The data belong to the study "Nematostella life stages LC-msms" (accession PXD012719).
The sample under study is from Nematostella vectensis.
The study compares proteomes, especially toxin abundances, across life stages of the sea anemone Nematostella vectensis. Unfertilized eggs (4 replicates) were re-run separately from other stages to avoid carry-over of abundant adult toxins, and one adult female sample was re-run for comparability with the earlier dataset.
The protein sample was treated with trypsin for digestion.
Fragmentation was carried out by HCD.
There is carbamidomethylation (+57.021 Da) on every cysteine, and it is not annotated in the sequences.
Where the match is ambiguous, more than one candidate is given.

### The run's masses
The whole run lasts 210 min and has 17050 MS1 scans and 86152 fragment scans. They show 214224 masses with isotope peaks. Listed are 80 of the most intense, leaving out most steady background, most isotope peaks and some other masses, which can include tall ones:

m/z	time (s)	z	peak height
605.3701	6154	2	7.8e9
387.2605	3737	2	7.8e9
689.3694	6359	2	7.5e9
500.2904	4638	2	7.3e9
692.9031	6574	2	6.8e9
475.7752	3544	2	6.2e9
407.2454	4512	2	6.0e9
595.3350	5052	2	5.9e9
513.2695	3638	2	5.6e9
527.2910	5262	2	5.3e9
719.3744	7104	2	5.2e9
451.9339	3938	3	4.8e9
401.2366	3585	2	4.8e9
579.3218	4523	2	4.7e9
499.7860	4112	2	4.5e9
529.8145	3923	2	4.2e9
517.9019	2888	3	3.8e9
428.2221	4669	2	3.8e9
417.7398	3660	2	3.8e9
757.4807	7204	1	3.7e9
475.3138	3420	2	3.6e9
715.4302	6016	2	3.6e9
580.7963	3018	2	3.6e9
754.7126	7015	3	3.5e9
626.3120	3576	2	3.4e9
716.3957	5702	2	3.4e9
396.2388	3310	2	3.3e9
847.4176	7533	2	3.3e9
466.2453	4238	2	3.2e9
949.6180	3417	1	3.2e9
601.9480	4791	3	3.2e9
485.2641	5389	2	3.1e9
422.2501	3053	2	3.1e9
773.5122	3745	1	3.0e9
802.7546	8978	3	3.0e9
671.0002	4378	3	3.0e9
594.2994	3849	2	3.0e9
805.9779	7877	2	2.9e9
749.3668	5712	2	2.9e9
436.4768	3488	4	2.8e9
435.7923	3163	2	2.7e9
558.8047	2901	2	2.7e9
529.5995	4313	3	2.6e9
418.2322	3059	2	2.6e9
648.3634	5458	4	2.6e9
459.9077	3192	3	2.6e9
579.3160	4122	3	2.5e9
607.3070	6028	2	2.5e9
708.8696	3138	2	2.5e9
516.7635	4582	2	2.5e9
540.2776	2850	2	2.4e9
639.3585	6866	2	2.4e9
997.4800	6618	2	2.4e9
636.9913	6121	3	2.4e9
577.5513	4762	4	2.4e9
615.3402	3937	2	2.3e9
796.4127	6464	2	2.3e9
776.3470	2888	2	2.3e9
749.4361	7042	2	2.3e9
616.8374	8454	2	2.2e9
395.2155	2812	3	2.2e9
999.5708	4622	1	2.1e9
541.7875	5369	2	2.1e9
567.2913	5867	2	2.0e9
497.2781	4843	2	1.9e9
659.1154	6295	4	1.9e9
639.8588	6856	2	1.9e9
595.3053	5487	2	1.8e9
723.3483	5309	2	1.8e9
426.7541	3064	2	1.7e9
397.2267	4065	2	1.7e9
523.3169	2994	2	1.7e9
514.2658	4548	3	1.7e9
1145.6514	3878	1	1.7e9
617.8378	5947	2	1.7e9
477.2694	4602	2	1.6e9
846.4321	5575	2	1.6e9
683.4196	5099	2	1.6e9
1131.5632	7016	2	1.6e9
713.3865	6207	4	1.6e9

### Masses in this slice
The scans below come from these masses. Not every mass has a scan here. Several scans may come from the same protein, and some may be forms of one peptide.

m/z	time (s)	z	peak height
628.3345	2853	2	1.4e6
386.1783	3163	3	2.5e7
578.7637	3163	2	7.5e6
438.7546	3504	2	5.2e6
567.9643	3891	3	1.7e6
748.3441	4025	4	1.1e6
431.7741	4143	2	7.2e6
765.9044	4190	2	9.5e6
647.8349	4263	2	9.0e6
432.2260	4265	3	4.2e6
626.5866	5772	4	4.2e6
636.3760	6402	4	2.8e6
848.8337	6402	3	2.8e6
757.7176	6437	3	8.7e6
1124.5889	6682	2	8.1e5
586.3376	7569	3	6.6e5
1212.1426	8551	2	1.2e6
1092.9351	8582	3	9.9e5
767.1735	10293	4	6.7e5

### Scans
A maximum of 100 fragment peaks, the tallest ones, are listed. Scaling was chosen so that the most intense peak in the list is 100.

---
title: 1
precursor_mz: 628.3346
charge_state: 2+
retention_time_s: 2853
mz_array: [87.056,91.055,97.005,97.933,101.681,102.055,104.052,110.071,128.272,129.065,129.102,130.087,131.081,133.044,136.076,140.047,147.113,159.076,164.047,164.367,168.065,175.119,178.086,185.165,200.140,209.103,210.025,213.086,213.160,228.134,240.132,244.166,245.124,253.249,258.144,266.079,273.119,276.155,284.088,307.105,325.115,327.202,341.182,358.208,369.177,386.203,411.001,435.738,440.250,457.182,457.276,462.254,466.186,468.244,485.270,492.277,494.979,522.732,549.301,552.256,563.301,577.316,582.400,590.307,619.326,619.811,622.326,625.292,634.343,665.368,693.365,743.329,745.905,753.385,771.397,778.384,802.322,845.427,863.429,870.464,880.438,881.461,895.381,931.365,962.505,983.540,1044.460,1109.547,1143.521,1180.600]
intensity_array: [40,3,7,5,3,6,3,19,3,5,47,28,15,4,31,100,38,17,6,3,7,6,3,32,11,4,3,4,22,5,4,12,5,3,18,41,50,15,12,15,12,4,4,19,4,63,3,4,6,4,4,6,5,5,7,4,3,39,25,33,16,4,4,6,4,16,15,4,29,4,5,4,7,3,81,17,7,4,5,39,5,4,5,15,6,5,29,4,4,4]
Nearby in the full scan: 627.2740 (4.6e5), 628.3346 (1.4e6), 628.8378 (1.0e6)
Peptide call: SANLVHATSVEK 99%
Source protein: NAD-dependent epimerase/dehydratase domain-containing protein (NEMVEDRAFT_v1g182064, A7RUD0)
Marked peaks: y1 (147.113), y2 (276.155), y4 (462.254), y5 (563.301), y6 (634.343), y7 (771.397), y8 (870.464), y8++ (435.738), y9 (983.540), y9++ (492.277), y10++ (549.301), b2 (159.076), b3 (273.119), b4 (386.203), b5 (485.270), b6 (622.326), b7 (693.365), b11 (1109.547), y1-H2O (129.102), y1-NH3 (130.087), y2-H2O (258.144), y7-H2O (753.385), b4-NH3 (369.177), b5-NH3 (468.244), b9-H2O (863.429), b10-H2O (962.505), a2 (131.081), a3 (245.124), a4 (358.208), a5 (457.276), a7 (665.368), prec-H2O++ (619.326), int(LV-CO) (185.165), int(NL-CO) (200.140), int(HA) (209.103), int(LV) (213.160), int(NL) (228.134), int(NLV) (327.202), immonium N (87.056), immonium E (102.055), immonium H (110.071)

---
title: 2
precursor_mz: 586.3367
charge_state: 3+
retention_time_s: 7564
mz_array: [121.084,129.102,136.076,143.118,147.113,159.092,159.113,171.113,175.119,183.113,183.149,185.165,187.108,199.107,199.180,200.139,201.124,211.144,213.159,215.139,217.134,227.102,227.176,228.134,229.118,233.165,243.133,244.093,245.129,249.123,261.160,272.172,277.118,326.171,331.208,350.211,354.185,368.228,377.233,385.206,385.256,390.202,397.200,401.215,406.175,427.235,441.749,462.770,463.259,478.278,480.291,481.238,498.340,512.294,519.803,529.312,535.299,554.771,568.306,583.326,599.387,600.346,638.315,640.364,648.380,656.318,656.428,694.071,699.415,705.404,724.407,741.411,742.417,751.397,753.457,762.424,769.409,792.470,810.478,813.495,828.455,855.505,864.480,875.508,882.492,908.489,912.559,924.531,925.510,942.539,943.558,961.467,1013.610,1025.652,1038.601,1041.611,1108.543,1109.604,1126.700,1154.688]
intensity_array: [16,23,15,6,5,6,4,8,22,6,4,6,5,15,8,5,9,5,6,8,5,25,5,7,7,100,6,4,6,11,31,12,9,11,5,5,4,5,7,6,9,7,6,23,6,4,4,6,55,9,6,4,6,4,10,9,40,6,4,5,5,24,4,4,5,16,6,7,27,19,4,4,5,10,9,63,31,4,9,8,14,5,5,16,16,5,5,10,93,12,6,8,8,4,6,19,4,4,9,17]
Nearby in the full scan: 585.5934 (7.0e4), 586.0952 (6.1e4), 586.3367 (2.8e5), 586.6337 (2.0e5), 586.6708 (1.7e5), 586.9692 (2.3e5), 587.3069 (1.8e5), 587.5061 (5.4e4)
Peptide call: [+42.0106]-SDKPSVIILGGLGFVGR 99%
Source protein: NAD-dependent epimerase/dehydratase domain-containing protein (NEMVEDRAFT_v1g182064, A7RUD0)
Marked peaks: y1 (175.119), y3 (331.208), y4 (478.278), y5 (535.299), y6 (648.380), y7 (705.404), y8 (762.424), y9 (875.508), b6 (656.318), b7 (769.409), b7++ (385.206), b8 (882.492), b8++ (441.749), b11 (1109.604), b13++ (640.364), b4-NH3++ (227.102), b6-H2O (638.315), b7-H2O (751.397), b8-H2O (864.480), a7 (741.411), int(LGG) (228.134)

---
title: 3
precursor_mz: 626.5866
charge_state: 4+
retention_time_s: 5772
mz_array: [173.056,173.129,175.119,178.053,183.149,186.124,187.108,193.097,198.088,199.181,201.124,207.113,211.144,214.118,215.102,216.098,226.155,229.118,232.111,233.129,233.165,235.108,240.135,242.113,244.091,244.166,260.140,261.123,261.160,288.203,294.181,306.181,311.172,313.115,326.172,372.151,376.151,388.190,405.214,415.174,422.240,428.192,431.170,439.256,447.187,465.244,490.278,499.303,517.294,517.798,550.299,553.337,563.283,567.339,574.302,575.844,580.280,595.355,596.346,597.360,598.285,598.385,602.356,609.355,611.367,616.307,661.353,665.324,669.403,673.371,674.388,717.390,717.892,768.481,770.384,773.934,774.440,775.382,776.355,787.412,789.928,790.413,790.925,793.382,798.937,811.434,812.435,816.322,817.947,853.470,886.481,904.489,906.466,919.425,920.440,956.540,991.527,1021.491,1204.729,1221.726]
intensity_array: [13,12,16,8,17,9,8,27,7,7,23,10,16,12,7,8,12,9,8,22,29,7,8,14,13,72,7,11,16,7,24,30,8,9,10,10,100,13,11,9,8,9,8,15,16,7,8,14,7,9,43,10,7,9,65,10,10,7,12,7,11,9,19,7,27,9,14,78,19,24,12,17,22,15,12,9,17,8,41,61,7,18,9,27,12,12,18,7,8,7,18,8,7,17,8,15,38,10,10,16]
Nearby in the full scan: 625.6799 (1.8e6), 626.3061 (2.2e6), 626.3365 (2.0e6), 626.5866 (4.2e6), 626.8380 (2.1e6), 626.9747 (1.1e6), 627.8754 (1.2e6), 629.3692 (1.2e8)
Peptide call: QKDKLPIIDVAPYDLQDGAQFK picked at isotope +1 90%
Source protein: Fibrillar collagen NC1 domain-containing protein (NEMVEDRAFT_v1g80945, A7RG67)
Marked peaks: y2 (294.181), y3 (422.240), y5 (550.299), y6 (665.324), y7 (793.382), y8 (906.466), y9 (1021.491), b10++ (575.844), b11 (1221.726), b11++ (611.367), b14++ (798.937), y3-NH3 (405.214), y7-NH3 (776.355), y7-H2O++ (388.190), b2-NH3 (240.135), b5-H2O (595.355), b5-NH3 (596.346), b9-NH3++ (517.798), b11-H2O++ (602.356), b14-H2O++ (789.928), b14-NH3++ (790.413), int(DGA) (244.091), int(QDGA) (372.151), int(PYD) (376.151), int(PIID) (439.256), int(APYD) (447.187), int(PIIDVA) (609.355)

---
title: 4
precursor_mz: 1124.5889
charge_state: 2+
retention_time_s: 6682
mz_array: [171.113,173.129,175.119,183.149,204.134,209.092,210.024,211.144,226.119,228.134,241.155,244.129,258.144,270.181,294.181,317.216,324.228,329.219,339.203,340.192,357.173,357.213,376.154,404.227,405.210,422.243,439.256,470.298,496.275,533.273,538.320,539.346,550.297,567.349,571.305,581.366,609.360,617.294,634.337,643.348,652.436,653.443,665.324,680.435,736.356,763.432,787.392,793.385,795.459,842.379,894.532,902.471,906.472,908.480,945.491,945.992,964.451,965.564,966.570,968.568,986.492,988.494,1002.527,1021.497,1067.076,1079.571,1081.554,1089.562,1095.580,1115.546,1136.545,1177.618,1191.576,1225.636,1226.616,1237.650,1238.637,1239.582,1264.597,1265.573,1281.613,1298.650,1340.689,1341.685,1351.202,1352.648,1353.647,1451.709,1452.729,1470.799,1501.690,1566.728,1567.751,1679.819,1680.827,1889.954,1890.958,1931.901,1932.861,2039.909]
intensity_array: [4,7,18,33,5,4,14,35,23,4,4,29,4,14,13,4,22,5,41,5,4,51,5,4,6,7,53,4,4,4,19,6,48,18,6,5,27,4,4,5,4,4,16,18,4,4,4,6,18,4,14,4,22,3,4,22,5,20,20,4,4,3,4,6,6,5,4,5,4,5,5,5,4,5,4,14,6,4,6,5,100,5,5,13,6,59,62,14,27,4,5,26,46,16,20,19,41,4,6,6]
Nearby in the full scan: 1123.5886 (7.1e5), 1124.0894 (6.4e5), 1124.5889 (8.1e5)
Peptide call: DKLPIIDVAPYDLQDGAQFK picked at isotope +2 99%
Source protein: Fibrillar collagen NC1 domain-containing protein (NEMVEDRAFT_v1g80945, A7RG67)
Marked peaks: y2 (294.181), y3 (422.243), y5 (550.297), y6 (665.324), y7 (793.385), y8 (906.472), y9 (1021.497), y11 (1281.613), y12 (1352.648), y13 (1451.709), y14 (1566.728), y15 (1679.819), y17 (1889.954), y17++ (945.491), b2 (244.129), b3 (357.213), b5 (567.349), b6 (680.435), b7 (795.459), b8 (894.532), b9 (965.564), b12 (1340.689), y3-H2O (404.227), y3-NH3 (405.210), y5-NH3 (533.273), y11-NH3 (1264.597), b2-H2O (226.119), b3-H2O (339.203), b3-NH3 (340.192), a3 (329.219), a6 (652.436), int(VA) (171.113), int(LP-CO) (183.149), int(LP) (211.144), int(LPI) (324.228), int(PIID) (439.256), int(PIIDV) (538.320), int(PIIDVA) (609.360), int(PYDLQ) (617.294), a6 isotope (653.443), y17++ isotope (945.992), b9 isotope (966.570), b12 isotope (1341.685), y12 isotope (1353.647), y15 isotope (1680.827), y17 isotope (1890.958)

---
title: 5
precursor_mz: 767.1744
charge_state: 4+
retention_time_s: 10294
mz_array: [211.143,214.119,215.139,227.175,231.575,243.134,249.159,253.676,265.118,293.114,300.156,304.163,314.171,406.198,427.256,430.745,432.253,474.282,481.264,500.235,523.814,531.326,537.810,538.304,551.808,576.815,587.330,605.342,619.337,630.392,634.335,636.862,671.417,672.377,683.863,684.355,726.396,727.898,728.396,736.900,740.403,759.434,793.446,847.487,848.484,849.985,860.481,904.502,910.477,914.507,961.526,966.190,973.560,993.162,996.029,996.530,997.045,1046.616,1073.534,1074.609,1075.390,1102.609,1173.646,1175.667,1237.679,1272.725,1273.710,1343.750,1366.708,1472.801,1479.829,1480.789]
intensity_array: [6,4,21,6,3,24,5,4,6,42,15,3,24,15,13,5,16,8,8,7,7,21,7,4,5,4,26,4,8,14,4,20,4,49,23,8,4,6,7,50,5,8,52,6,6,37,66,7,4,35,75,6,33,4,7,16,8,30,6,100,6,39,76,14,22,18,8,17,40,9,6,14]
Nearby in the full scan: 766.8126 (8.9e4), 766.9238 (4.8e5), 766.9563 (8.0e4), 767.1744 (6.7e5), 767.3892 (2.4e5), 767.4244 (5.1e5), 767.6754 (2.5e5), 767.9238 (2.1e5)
Peptide call: VAFRPLYGGLYEIIEAVAEITEVVKER picked at isotope +1 99%
Source protein: DED domain-containing protein (NEMVEDRAFT_v1g238813, A7RJV4)
Marked peaks: y2 (304.163), y3 (432.253), y4 (531.326), y5 (630.392), y6 (759.434), y7 (860.481), y7++ (430.745), y8 (973.560), y9 (1102.609), y9++ (551.808), y10 (1173.646), y10++ (587.330), y11 (1272.725), y11++ (636.862), y12 (1343.750), y12++ (672.377), y13 (1472.801), y13++ (736.900), y14++ (793.446), y15++ (849.985), y16++ (914.507), y17++ (996.029), b4 (474.282), b7 (847.487), b8 (904.502), b9 (961.526), b9++ (481.264), b10 (1074.609), b10++ (537.810), b11 (1237.679), b11++ (619.337), b12 (1366.708), b12++ (683.863), b13++ (740.403), y13-H2O++ (727.898), y13-NH3++ (728.396), a10 (1046.616), int(PL) (211.143), int(IT) (215.139), int(II) (227.175), int(EI) (243.134), int(YE-CO) (265.118), int(YE) (293.114), int(EAV) (300.156), int(IEA) (314.171), int(LYE) (406.198), int(IIEA) (427.256), b7 isotope (848.484), y17++ isotope (996.530)

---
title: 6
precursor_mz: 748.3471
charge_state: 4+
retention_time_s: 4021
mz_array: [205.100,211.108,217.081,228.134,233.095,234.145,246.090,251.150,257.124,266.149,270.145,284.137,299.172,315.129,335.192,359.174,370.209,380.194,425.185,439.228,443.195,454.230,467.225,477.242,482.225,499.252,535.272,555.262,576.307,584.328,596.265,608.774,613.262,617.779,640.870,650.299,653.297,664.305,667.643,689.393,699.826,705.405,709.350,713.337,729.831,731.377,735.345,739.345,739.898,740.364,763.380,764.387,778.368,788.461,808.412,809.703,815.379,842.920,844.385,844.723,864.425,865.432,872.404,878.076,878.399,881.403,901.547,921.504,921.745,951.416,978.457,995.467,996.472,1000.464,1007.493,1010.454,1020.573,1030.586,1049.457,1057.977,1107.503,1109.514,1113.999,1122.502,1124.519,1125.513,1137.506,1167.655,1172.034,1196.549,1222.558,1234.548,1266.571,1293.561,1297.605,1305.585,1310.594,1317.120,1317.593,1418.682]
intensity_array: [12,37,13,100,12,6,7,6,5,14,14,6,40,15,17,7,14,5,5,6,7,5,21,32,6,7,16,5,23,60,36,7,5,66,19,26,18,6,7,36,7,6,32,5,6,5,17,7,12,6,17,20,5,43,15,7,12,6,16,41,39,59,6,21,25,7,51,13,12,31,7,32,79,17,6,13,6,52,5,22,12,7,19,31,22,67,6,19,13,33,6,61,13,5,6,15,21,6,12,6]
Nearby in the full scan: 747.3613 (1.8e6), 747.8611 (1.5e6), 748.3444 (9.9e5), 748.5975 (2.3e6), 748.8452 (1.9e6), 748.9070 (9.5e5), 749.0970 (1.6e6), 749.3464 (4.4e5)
Peptide call: LNMTSTVEDSNDKHLAPWSEACNKDK 99%
Source protein: NAD-dependent epimerase/dehydratase domain-containing protein (NEMVEDRAFT_v1g182064, A7RUD0)
Marked peaks: y5 (664.305), y6 (735.345), y8 (951.416), y9 (1137.506), y10 (1234.548), y10++ (617.779), y11 (1305.585), y11++ (653.297), y12 (1418.682), y13++ (778.368), y17++ (1000.464), y18++ (1057.977), y19++ (1122.502), y20++ (1172.034), y21++ (1222.558), y21+++ (815.379), y22+++ (844.385), y23+++ (878.076), y24+++ (921.745), b2 (228.134), b3 (359.174), y10-H2O++ (608.774), y18-NH3++ (1049.457), b2-NH3 (211.108), b4-NH3 (443.195), y22+++ isotope (844.723)

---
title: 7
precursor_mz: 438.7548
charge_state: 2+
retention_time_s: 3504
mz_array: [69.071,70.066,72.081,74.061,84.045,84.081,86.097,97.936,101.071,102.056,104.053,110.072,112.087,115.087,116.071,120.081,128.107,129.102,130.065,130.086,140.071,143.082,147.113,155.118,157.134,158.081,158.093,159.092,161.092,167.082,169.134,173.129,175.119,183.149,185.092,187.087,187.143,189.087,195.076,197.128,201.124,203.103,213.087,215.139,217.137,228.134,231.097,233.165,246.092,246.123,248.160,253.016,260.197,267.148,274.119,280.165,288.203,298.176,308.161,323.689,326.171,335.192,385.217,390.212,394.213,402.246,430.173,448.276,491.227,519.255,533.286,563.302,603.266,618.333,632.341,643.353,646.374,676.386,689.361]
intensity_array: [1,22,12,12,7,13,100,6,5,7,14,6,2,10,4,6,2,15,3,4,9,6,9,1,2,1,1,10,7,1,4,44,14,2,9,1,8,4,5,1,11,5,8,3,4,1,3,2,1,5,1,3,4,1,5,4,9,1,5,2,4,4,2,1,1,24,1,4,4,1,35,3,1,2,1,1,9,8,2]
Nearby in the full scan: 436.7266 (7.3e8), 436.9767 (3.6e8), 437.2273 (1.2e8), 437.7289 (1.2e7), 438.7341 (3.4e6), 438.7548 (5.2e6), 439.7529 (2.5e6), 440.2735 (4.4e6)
Peptide call: TVLDISTK 99%
Source protein: Fibrillar collagen NC1 domain-containing protein (NEMVEDRAFT_v1g80945, A7RG67)
Marked peaks: y1 (147.113), y2 (248.160), y3 (335.192), y4 (448.276), y5 (563.302), y6 (676.386), b2 (201.124), y1-H2O (129.102), y1-NH3 (130.086), a1 (74.061), a2 (173.129), immonium V (72.081), immonium K-NH3 (84.081), immonium L/I (86.097)

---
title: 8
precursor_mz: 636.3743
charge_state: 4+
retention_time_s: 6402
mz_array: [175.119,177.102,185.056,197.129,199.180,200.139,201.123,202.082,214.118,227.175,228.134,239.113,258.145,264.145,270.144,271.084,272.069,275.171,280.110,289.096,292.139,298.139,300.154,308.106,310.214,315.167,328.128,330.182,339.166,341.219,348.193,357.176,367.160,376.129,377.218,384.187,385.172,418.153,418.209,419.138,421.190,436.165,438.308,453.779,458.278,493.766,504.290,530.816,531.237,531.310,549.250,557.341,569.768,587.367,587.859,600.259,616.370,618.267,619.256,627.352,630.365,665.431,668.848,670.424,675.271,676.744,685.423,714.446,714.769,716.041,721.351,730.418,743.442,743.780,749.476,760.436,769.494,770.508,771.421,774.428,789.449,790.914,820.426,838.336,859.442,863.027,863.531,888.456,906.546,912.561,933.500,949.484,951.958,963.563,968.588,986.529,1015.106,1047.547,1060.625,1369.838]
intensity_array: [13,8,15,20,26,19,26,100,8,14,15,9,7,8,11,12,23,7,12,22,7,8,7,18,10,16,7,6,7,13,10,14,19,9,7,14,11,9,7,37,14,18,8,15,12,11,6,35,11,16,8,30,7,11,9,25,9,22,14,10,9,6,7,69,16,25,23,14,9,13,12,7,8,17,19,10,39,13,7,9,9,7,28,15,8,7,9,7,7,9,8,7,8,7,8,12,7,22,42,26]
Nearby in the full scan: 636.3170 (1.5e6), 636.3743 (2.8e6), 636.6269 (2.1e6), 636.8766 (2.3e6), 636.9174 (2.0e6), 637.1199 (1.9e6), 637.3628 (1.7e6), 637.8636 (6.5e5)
Peptide call: SNLSIGFVNIKPVLPGHVLVSPVR 99%
Source protein: bis(5'-adenosyl)-triphosphatase (NEMVEDRAFT_v1g175004, A7SWA8)
Marked peaks: y1 (175.119), y4 (458.278), y5 (557.341), y6 (670.424), y7 (769.494), y8 (906.546), y8++ (453.779), y9 (963.563), y10 (1060.625), y10++ (530.816), y11++ (587.367), y13 (1369.838), y13++ (685.423), y14++ (749.476), y16++ (863.027), y17++ (912.561), y19+++ (676.744), y20+++ (714.446), y21+++ (743.442), b2 (202.082), b3 (315.167), b2-NH3 (185.056), b3-NH3 (298.139), b4-H2O (384.187), b4-NH3 (385.172), b12-NH3++ (627.352), int(SIG) (258.145), int(PGH) (292.139), int(PVL) (310.214), int(GFVN) (418.209), int(IKPV) (438.308), int(PGHVL) (504.290), y21+++ isotope (743.780), y16++ isotope (863.531)
Probably co-isolated: LLNIVEQVMSK, 2+, precursor 637.36. Ions: b2 (227.175), b3 (341.219), y6 (721.351), y7 (820.426), y9 (1047.547)

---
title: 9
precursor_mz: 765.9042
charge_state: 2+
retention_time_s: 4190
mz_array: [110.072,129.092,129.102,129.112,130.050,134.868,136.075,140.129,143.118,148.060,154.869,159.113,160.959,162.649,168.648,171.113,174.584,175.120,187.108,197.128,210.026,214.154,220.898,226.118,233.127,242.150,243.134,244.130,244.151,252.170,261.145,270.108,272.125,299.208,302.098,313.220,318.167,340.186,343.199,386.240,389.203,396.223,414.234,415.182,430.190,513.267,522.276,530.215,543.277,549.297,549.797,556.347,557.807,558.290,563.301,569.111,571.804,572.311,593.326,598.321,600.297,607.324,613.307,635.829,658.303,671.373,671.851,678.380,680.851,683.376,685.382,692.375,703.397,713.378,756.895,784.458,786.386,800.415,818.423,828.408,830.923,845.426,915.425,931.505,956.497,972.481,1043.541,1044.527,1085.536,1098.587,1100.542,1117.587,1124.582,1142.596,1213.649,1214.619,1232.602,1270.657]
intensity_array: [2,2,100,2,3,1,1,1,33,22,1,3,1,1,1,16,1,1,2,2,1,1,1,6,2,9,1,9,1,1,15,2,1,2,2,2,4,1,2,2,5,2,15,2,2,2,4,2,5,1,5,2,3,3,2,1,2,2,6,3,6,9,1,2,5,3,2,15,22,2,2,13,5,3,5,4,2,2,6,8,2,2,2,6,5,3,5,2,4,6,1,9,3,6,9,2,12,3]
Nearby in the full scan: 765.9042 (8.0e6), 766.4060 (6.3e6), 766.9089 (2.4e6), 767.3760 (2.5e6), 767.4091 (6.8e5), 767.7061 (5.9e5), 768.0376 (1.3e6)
Peptide call: GIKDEGLDKSVAGLE 75% or anything else 25%
Marked peaks: y1 (148.060), y2 (261.145), y3 (318.167), y4 (389.203), y7 (703.397), y8 (818.423), y9 (931.505), y11 (1117.587), y12 (1232.602), y13++ (680.851), b2 (171.113), b3 (299.208), b4 (414.234), b5 (543.277), b6 (600.297), b7 (713.378), b8 (828.408), b9 (956.497), b10 (1043.541), b10++ (522.276), b11 (1142.596), b11++ (571.804), b12 (1213.649), b12++ (607.324), b13 (1270.657), b13++ (635.829), b14++ (692.375), y1-H2O (130.050), y2-H2O (243.134), y7-H2O (685.382), y7-H2O++ (343.199), y8-H2O (800.415), y11-NH3 (1100.542), y13-H2O++ (671.851), b4-H2O (396.223), b10-H2O++ (513.267), b11-H2O (1124.582), b11-NH3++ (563.301), b12-H2O++ (598.321), b14-H2O++ (683.376), a2 (143.118), a4 (386.240), prec-H2O++ (756.895), int(SV-CO) (159.113), int(SV) (187.108), int(AGL) (242.150), int(KD) (244.130), int(DEG) (302.098), int(DEGL) (415.182), int(KDEG) (430.190)

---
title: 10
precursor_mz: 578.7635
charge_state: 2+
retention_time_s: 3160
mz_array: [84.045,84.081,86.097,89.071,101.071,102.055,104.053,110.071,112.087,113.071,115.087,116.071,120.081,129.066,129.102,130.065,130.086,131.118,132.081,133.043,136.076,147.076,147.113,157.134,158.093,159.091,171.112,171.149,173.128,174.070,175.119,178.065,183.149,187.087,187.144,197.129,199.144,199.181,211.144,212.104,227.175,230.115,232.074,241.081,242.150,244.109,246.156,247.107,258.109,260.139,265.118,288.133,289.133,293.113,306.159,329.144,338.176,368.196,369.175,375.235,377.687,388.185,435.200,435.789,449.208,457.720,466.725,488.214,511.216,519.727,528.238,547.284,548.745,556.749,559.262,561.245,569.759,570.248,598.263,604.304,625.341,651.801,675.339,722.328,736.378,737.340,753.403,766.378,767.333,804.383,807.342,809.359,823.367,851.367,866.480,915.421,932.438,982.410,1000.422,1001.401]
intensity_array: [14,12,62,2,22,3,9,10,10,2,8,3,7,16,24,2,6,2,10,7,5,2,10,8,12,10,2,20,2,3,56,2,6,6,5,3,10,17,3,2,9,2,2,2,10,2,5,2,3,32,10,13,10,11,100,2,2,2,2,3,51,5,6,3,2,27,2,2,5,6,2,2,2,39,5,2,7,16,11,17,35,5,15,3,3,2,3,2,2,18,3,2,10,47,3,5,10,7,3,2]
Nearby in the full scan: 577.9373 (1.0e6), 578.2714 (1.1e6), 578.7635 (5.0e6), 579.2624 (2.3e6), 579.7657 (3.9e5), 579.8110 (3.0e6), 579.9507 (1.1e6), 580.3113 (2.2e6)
Peptide call: TWDRYEMR 99%
Source protein: Small ribosomal subunit protein uS10 (NEMVEDRAFT_v1g188999, A7SES9)
Marked peaks: y1 (175.119), y2 (306.159), y3 (435.200), y4 (598.263), y5++ (377.687), y7++ (528.238), b2 (288.133), b4 (559.262), b5 (722.328), b6 (851.367), b7 (982.410), y1-NH3 (158.093), y2-NH3 (289.133), y5-NH3 (737.340), y5-NH3++ (369.175), y7-NH3++ (519.727), a2 (260.139), a6 (823.367), prec-H2O++ (569.759), prec-NH3++ (570.248), immonium E-H2O (84.045), immonium E (102.055), immonium M (104.053), immonium R-NH3 (112.087), immonium Y (136.076), immonium W (159.091)

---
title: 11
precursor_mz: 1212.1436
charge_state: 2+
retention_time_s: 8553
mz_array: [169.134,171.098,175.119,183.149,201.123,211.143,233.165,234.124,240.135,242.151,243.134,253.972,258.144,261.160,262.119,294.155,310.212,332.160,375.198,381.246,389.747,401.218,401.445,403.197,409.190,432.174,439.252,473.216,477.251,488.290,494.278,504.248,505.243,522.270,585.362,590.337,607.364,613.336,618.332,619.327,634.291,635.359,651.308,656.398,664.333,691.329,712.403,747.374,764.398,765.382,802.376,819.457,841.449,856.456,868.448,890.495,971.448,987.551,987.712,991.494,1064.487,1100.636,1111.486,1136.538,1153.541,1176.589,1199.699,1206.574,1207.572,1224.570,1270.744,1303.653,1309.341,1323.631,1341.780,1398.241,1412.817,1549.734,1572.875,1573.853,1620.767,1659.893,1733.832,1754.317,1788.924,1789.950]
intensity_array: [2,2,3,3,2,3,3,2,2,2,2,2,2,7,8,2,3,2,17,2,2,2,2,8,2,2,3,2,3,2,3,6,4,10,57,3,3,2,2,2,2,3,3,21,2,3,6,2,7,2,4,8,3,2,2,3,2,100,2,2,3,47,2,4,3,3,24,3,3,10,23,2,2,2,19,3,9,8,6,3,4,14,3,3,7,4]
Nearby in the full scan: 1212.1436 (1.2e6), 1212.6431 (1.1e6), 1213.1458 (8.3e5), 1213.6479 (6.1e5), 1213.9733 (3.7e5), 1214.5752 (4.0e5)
Peptide call: LFNFLESCAAAVIPAYAPIVEK 75% or anything else 25%
Marked peaks: y5 (585.362), y6 (656.398), y7 (819.457), y8 (890.495), y9 (987.551), y10 (1100.636), y11 (1199.699), y12 (1270.744), y13 (1341.780), y14 (1412.817), y16 (1659.893), y17 (1788.924), b2 (261.160), b3 (375.198), b4 (522.270), b5 (635.359), b6 (764.398), b10 (1153.541), b11 (1224.570), b12 (1323.631), y2-H2O (258.144), b4-NH3 (505.243), b5-NH3 (618.332), b6-NH3 (747.374), b9-H2O (1064.487), b11-H2O (1206.574), a2 (233.165), a4 (494.278), a5 (607.364), int(IP-CO) (183.149), int(IP) (211.143), int(FN-CO) (234.124), int(AAV) (242.151), int(LE) (243.134), int(FN) (262.119), int(VIP) (310.212), int(PAY) (332.160), int(PAYA) (403.197), int(FNF) (409.190), int(PIVE) (439.252), int(NFLE) (504.248), int(PAYAPI) (613.336), b11-H2O isotope (1207.572)

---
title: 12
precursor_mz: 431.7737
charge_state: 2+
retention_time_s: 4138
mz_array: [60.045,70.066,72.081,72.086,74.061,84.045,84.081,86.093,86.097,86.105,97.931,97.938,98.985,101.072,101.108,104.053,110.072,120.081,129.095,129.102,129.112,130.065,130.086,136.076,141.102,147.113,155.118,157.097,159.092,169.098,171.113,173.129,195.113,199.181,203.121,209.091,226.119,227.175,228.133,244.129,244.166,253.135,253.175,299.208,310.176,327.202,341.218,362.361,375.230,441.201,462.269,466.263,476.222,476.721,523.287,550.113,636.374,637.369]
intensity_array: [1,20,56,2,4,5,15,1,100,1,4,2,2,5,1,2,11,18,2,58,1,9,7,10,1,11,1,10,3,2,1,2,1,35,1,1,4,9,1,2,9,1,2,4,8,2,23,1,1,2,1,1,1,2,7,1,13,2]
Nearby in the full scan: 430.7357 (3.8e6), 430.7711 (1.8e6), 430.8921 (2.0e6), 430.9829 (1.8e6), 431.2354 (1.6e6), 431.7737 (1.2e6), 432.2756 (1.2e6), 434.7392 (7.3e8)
Peptide call: LIIGGVYK 98%
Source protein: NAD-dependent epimerase/dehydratase domain-containing protein (NEMVEDRAFT_v1g182064, A7RUD0)
Marked peaks: y1 (147.113), y2 (310.176), y4 (466.263), y5 (523.287), y6 (636.374), y7++ (375.230), b2 (227.175), y1-H2O (129.102), y1-NH3 (130.086), a2 (199.181), int(GV) (157.097), int(IG) (171.113), int(IGG) (228.133), int(IGGV) (327.202), int(IIGG) (341.218), immonium V (72.081), immonium K-NH3 (84.081), immonium L/I (86.097), immonium K (101.108), immonium Y (136.076)

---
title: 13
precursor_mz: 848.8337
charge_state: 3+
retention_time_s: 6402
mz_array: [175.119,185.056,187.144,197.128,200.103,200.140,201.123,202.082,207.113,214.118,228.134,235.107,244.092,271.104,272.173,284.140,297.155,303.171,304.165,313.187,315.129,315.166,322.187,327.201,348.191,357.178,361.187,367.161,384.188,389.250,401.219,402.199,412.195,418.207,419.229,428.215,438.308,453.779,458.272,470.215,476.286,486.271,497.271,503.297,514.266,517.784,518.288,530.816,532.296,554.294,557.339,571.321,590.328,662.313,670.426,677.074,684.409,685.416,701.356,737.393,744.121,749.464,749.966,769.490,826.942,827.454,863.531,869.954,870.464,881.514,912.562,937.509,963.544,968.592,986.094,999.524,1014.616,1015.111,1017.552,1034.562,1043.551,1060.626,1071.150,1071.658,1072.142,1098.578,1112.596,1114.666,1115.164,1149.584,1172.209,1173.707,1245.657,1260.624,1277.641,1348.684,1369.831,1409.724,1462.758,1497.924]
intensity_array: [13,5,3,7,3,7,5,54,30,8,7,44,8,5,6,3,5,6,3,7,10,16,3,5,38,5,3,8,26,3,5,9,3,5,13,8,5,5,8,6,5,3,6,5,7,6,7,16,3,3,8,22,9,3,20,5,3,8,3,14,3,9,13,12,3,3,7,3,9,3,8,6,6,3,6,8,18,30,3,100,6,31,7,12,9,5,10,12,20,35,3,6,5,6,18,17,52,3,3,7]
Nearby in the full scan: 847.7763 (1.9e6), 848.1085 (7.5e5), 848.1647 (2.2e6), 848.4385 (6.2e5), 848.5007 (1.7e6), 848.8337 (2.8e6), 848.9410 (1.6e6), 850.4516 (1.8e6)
Peptide call: SNLSIGFVNIKPVLPGHVLVSPVR picked at isotope +2 99%
Source protein: bis(5'-adenosyl)-triphosphatase (NEMVEDRAFT_v1g175004, A7SWA8)
Marked peaks: y1 (175.119), y4 (458.272), y5 (557.339), y6 (670.426), y7 (769.490), y8++ (453.779), y10 (1060.626), y10++ (530.816), y11 (1173.707), y13 (1369.831), y13++ (685.416), y14 (1497.924), y14++ (749.464), y17++ (912.562), y18++ (986.094), y19++ (1014.616), y20++ (1071.150), y21++ (1114.666), b2 (202.082), b3 (315.166), b4 (402.199), y6-NH3++ (327.201), b2-NH3 (185.056), b3-H2O (297.155), b4-H2O (384.188), b5-H2O (497.271), b6-H2O (554.294), b7-H2O (701.356), int(GFV) (304.165), int(FVN) (361.187), int(GFVN) (418.207), int(IKPV) (438.308), y14++ isotope (749.966), y19++ isotope (1015.111), y20++ isotope (1071.658), y21++ isotope (1115.164)

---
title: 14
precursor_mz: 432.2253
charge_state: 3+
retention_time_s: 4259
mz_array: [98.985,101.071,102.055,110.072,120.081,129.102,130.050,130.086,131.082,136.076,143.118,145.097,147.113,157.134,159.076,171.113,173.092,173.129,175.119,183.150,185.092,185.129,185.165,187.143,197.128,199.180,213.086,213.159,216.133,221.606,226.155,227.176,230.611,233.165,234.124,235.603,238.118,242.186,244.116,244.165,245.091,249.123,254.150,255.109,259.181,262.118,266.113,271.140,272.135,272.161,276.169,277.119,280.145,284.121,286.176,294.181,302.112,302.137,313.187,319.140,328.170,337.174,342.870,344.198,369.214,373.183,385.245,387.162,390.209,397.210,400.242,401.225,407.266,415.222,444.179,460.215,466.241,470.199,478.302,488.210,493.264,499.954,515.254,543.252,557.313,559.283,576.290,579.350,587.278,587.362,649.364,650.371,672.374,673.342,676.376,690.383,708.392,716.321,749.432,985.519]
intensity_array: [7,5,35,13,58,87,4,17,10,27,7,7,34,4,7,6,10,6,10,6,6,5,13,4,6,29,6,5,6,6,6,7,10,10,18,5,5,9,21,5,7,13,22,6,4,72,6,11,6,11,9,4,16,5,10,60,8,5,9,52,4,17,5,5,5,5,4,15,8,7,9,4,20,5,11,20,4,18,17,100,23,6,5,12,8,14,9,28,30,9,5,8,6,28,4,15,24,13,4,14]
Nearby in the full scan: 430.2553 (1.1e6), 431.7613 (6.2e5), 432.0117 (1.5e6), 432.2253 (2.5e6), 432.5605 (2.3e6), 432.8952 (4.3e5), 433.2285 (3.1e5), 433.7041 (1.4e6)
Peptide call: DRDTVETALFK 99%
Source protein: Band 7 domain-containing protein (NEMVEDRAFT_v1g231988, A7RM36)
Marked peaks: y1 (147.113), y2 (294.181), y3 (407.266), y4 (478.302), y5 (579.350), y6 (708.392), b2 (272.135), b3 (387.162), b4 (488.210), b5 (587.278), b6 (716.321), y1-H2O (129.102), y1-NH3 (130.086), y2-H2O (276.169), y6-H2O (690.383), b2-NH3 (255.109), b4-H2O (470.199), b4-H2O++ (235.603), a4 (460.215), a5 (559.283), int(TAL) (286.176), int(RDT) (373.183), int(ETAL) (415.222), immonium E (102.055), immonium F (120.081)

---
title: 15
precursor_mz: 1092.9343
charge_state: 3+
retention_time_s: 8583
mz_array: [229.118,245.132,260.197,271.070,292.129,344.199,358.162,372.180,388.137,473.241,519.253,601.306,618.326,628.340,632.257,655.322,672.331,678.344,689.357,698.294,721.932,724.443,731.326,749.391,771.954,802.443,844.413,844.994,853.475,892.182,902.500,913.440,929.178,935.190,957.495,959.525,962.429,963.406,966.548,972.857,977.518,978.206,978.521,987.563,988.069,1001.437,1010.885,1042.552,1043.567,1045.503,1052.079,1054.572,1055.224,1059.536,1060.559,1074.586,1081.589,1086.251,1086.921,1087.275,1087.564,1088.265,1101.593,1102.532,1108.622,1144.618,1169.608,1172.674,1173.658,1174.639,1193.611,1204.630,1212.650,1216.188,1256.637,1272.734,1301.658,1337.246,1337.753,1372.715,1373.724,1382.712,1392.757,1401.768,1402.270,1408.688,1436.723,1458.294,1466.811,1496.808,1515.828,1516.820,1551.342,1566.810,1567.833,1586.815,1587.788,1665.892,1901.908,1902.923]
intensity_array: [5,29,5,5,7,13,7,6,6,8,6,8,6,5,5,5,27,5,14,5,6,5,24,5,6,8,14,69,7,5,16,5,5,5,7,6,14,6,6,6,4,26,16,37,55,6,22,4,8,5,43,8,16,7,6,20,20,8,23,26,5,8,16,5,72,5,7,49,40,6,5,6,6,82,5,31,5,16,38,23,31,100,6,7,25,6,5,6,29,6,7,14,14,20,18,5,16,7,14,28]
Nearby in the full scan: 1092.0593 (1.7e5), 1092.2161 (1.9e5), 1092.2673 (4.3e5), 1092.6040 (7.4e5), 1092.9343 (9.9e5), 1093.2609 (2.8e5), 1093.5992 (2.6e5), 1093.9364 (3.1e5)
Peptide call: LMVEEELSKIEGLDFVIVRPAIVYGLADR picked at isotope +2 99%
Source protein: NAD-dependent epimerase/dehydratase domain-containing protein (NEMVEDRAFT_v1g182064, A7RUD0)
Marked peaks: y10 (1074.586), y13++ (721.932), y15++ (844.994), y16++ (902.500), y18++ (987.563), y19++ (1052.079), y20++ (1108.622), y21++ (1172.674), y22++ (1216.188), y23++ (1272.734), y24++ (1337.246), y25++ (1401.768), y27++ (1515.828), y27+++ (1010.885), y28+++ (1054.572), b2 (245.132), b3 (344.199), b4 (473.241), b6 (731.326), b7 (844.413), b9 (1059.536), b11 (1301.658), b14 (1586.815), y9-H2O (959.525), y19-NH3++ (1043.567), b8-H2O (913.440), b25-NH3++ (1392.757), prec-H2O+++ (1086.251), int(VEE) (358.162), int(EEE) (388.137), y18++ isotope (988.069), y24++ isotope (1337.753), y25++ isotope (1402.270)

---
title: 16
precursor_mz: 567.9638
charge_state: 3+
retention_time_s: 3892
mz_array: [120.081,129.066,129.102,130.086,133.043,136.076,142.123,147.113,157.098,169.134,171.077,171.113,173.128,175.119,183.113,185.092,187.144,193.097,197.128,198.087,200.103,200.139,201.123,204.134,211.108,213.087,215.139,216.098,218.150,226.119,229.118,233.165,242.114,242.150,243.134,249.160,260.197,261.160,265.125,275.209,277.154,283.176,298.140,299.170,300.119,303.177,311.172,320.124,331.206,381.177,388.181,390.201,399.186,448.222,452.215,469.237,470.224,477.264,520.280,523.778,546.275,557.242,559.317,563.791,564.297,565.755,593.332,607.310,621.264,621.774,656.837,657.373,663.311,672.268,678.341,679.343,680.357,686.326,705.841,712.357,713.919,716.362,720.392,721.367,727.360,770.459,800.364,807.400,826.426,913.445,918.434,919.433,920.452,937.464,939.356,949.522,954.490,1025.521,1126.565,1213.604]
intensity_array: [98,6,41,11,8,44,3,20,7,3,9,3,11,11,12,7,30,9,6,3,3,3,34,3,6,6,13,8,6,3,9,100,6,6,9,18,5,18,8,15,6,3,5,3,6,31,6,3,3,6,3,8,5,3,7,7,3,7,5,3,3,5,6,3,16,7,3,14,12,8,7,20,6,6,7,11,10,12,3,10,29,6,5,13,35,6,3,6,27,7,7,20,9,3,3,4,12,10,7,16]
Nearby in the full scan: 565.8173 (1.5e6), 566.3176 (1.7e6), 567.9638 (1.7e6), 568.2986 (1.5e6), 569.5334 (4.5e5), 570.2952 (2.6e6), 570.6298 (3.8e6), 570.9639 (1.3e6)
Peptide call: FIEVSTAQVYSSDKK 99%
Source protein: NAD-dependent epimerase/dehydratase domain-containing protein (NEMVEDRAFT_v1g182064, A7RUD0)
Marked peaks: y1 (147.113), y2 (275.209), y4 (477.264), y5 (564.297), y6 (727.360), y7 (826.426), y8 (954.490), y9 (1025.521), y10 (1126.565), y10++ (563.791), y11 (1213.604), y11++ (607.310), y12++ (656.837), y13++ (721.367), b2 (261.160), b3 (390.201), y1-H2O (129.102), y1-NH3 (130.086), y8-NH3 (937.464), y8-NH3++ (469.237), y13-H2O++ (712.357), a2 (233.165), int(AQ) (200.103), int(EV-CO) (201.123), int(EV-H2O) (211.108), int(IE-CO) (215.139), int(EV) (229.118), int(IE) (243.134), int(AQV) (299.170), int(STAQ) (388.181), immonium F (120.081), immonium Y (136.076)

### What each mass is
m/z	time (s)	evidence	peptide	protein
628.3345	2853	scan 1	SANLVHATSVEK	NAD-dependent epimerase/dehydratase domain-containing protein (A7RUD0)
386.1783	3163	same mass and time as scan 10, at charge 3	TWDRYEMR	Small ribosomal subunit protein uS10 (A7SES9)
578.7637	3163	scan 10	TWDRYEMR	Small ribosomal subunit protein uS10 (A7SES9)
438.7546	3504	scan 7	TVLDISTK	Fibrillar collagen NC1 domain-containing protein (A7RG67)
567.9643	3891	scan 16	FIEVSTAQVYSSDKK	NAD-dependent epimerase/dehydratase domain-containing protein (A7RUD0)
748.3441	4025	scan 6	LNMTSTVEDSNDKHLAPWSEACNKDK	NAD-dependent epimerase/dehydratase domain-containing protein (A7RUD0)
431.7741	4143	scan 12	LIIGGVYK	NAD-dependent epimerase/dehydratase domain-containing protein (A7RUD0)
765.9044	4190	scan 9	GIKDEGLDKSVAGLE (uncertain)	-
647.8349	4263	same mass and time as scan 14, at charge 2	DRDTVETALFK	Band 7 domain-containing protein (A7RM36)
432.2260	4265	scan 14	DRDTVETALFK	Band 7 domain-containing protein (A7RM36)
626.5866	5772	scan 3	QKDKLPIIDVAPYDLQDGAQFK picked at isotope +1	Fibrillar collagen NC1 domain-containing protein (A7RG67)
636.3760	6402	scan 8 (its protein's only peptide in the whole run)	SNLSIGFVNIKPVLPGHVLVSPVR	bis(5'-adenosyl)-triphosphatase (A7SWA8) (rests on one peptide)
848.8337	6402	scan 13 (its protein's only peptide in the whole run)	SNLSIGFVNIKPVLPGHVLVSPVR picked at isotope +2	bis(5'-adenosyl)-triphosphatase (A7SWA8) (rests on one peptide)
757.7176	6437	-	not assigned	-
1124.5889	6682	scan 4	DKLPIIDVAPYDLQDGAQFK picked at isotope +2	Fibrillar collagen NC1 domain-containing protein (A7RG67)
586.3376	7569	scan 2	[+42.0106]-SDKPSVIILGGLGFVGR	NAD-dependent epimerase/dehydratase domain-containing protein (A7RUD0)
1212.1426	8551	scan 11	LFNFLESCAAAVIPAYAPIVEK (uncertain)	-
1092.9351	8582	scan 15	LMVEEELSKIEGLDFVIVRPAIVYGLADR picked at isotope +2	NAD-dependent epimerase/dehydratase domain-containing protein (A7RUD0)
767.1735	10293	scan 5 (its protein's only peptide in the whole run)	VAFRPLYGGLYEIIEAVAEITEVVKER picked at isotope +1	DED domain-containing protein (A7RJV4) (rests on one peptide)

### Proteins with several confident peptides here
- Scans 1, 2, 6, 12, 15 and 16: 6 peptides of NAD-dependent epimerase/dehydratase domain-containing protein (NEMVEDRAFT_v1g182064, A7RUD0). These scans cover residues 2-18, 63-74, 124-138, 157-185, 192-199 and 278-303 of its 368 residues.
- Scans 3, 4 and 7: 3 peptides of Fibrillar collagen NC1 domain-containing protein (NEMVEDRAFT_v1g80945, A7RG67). These scans cover residues 593-622 of its 631 residues.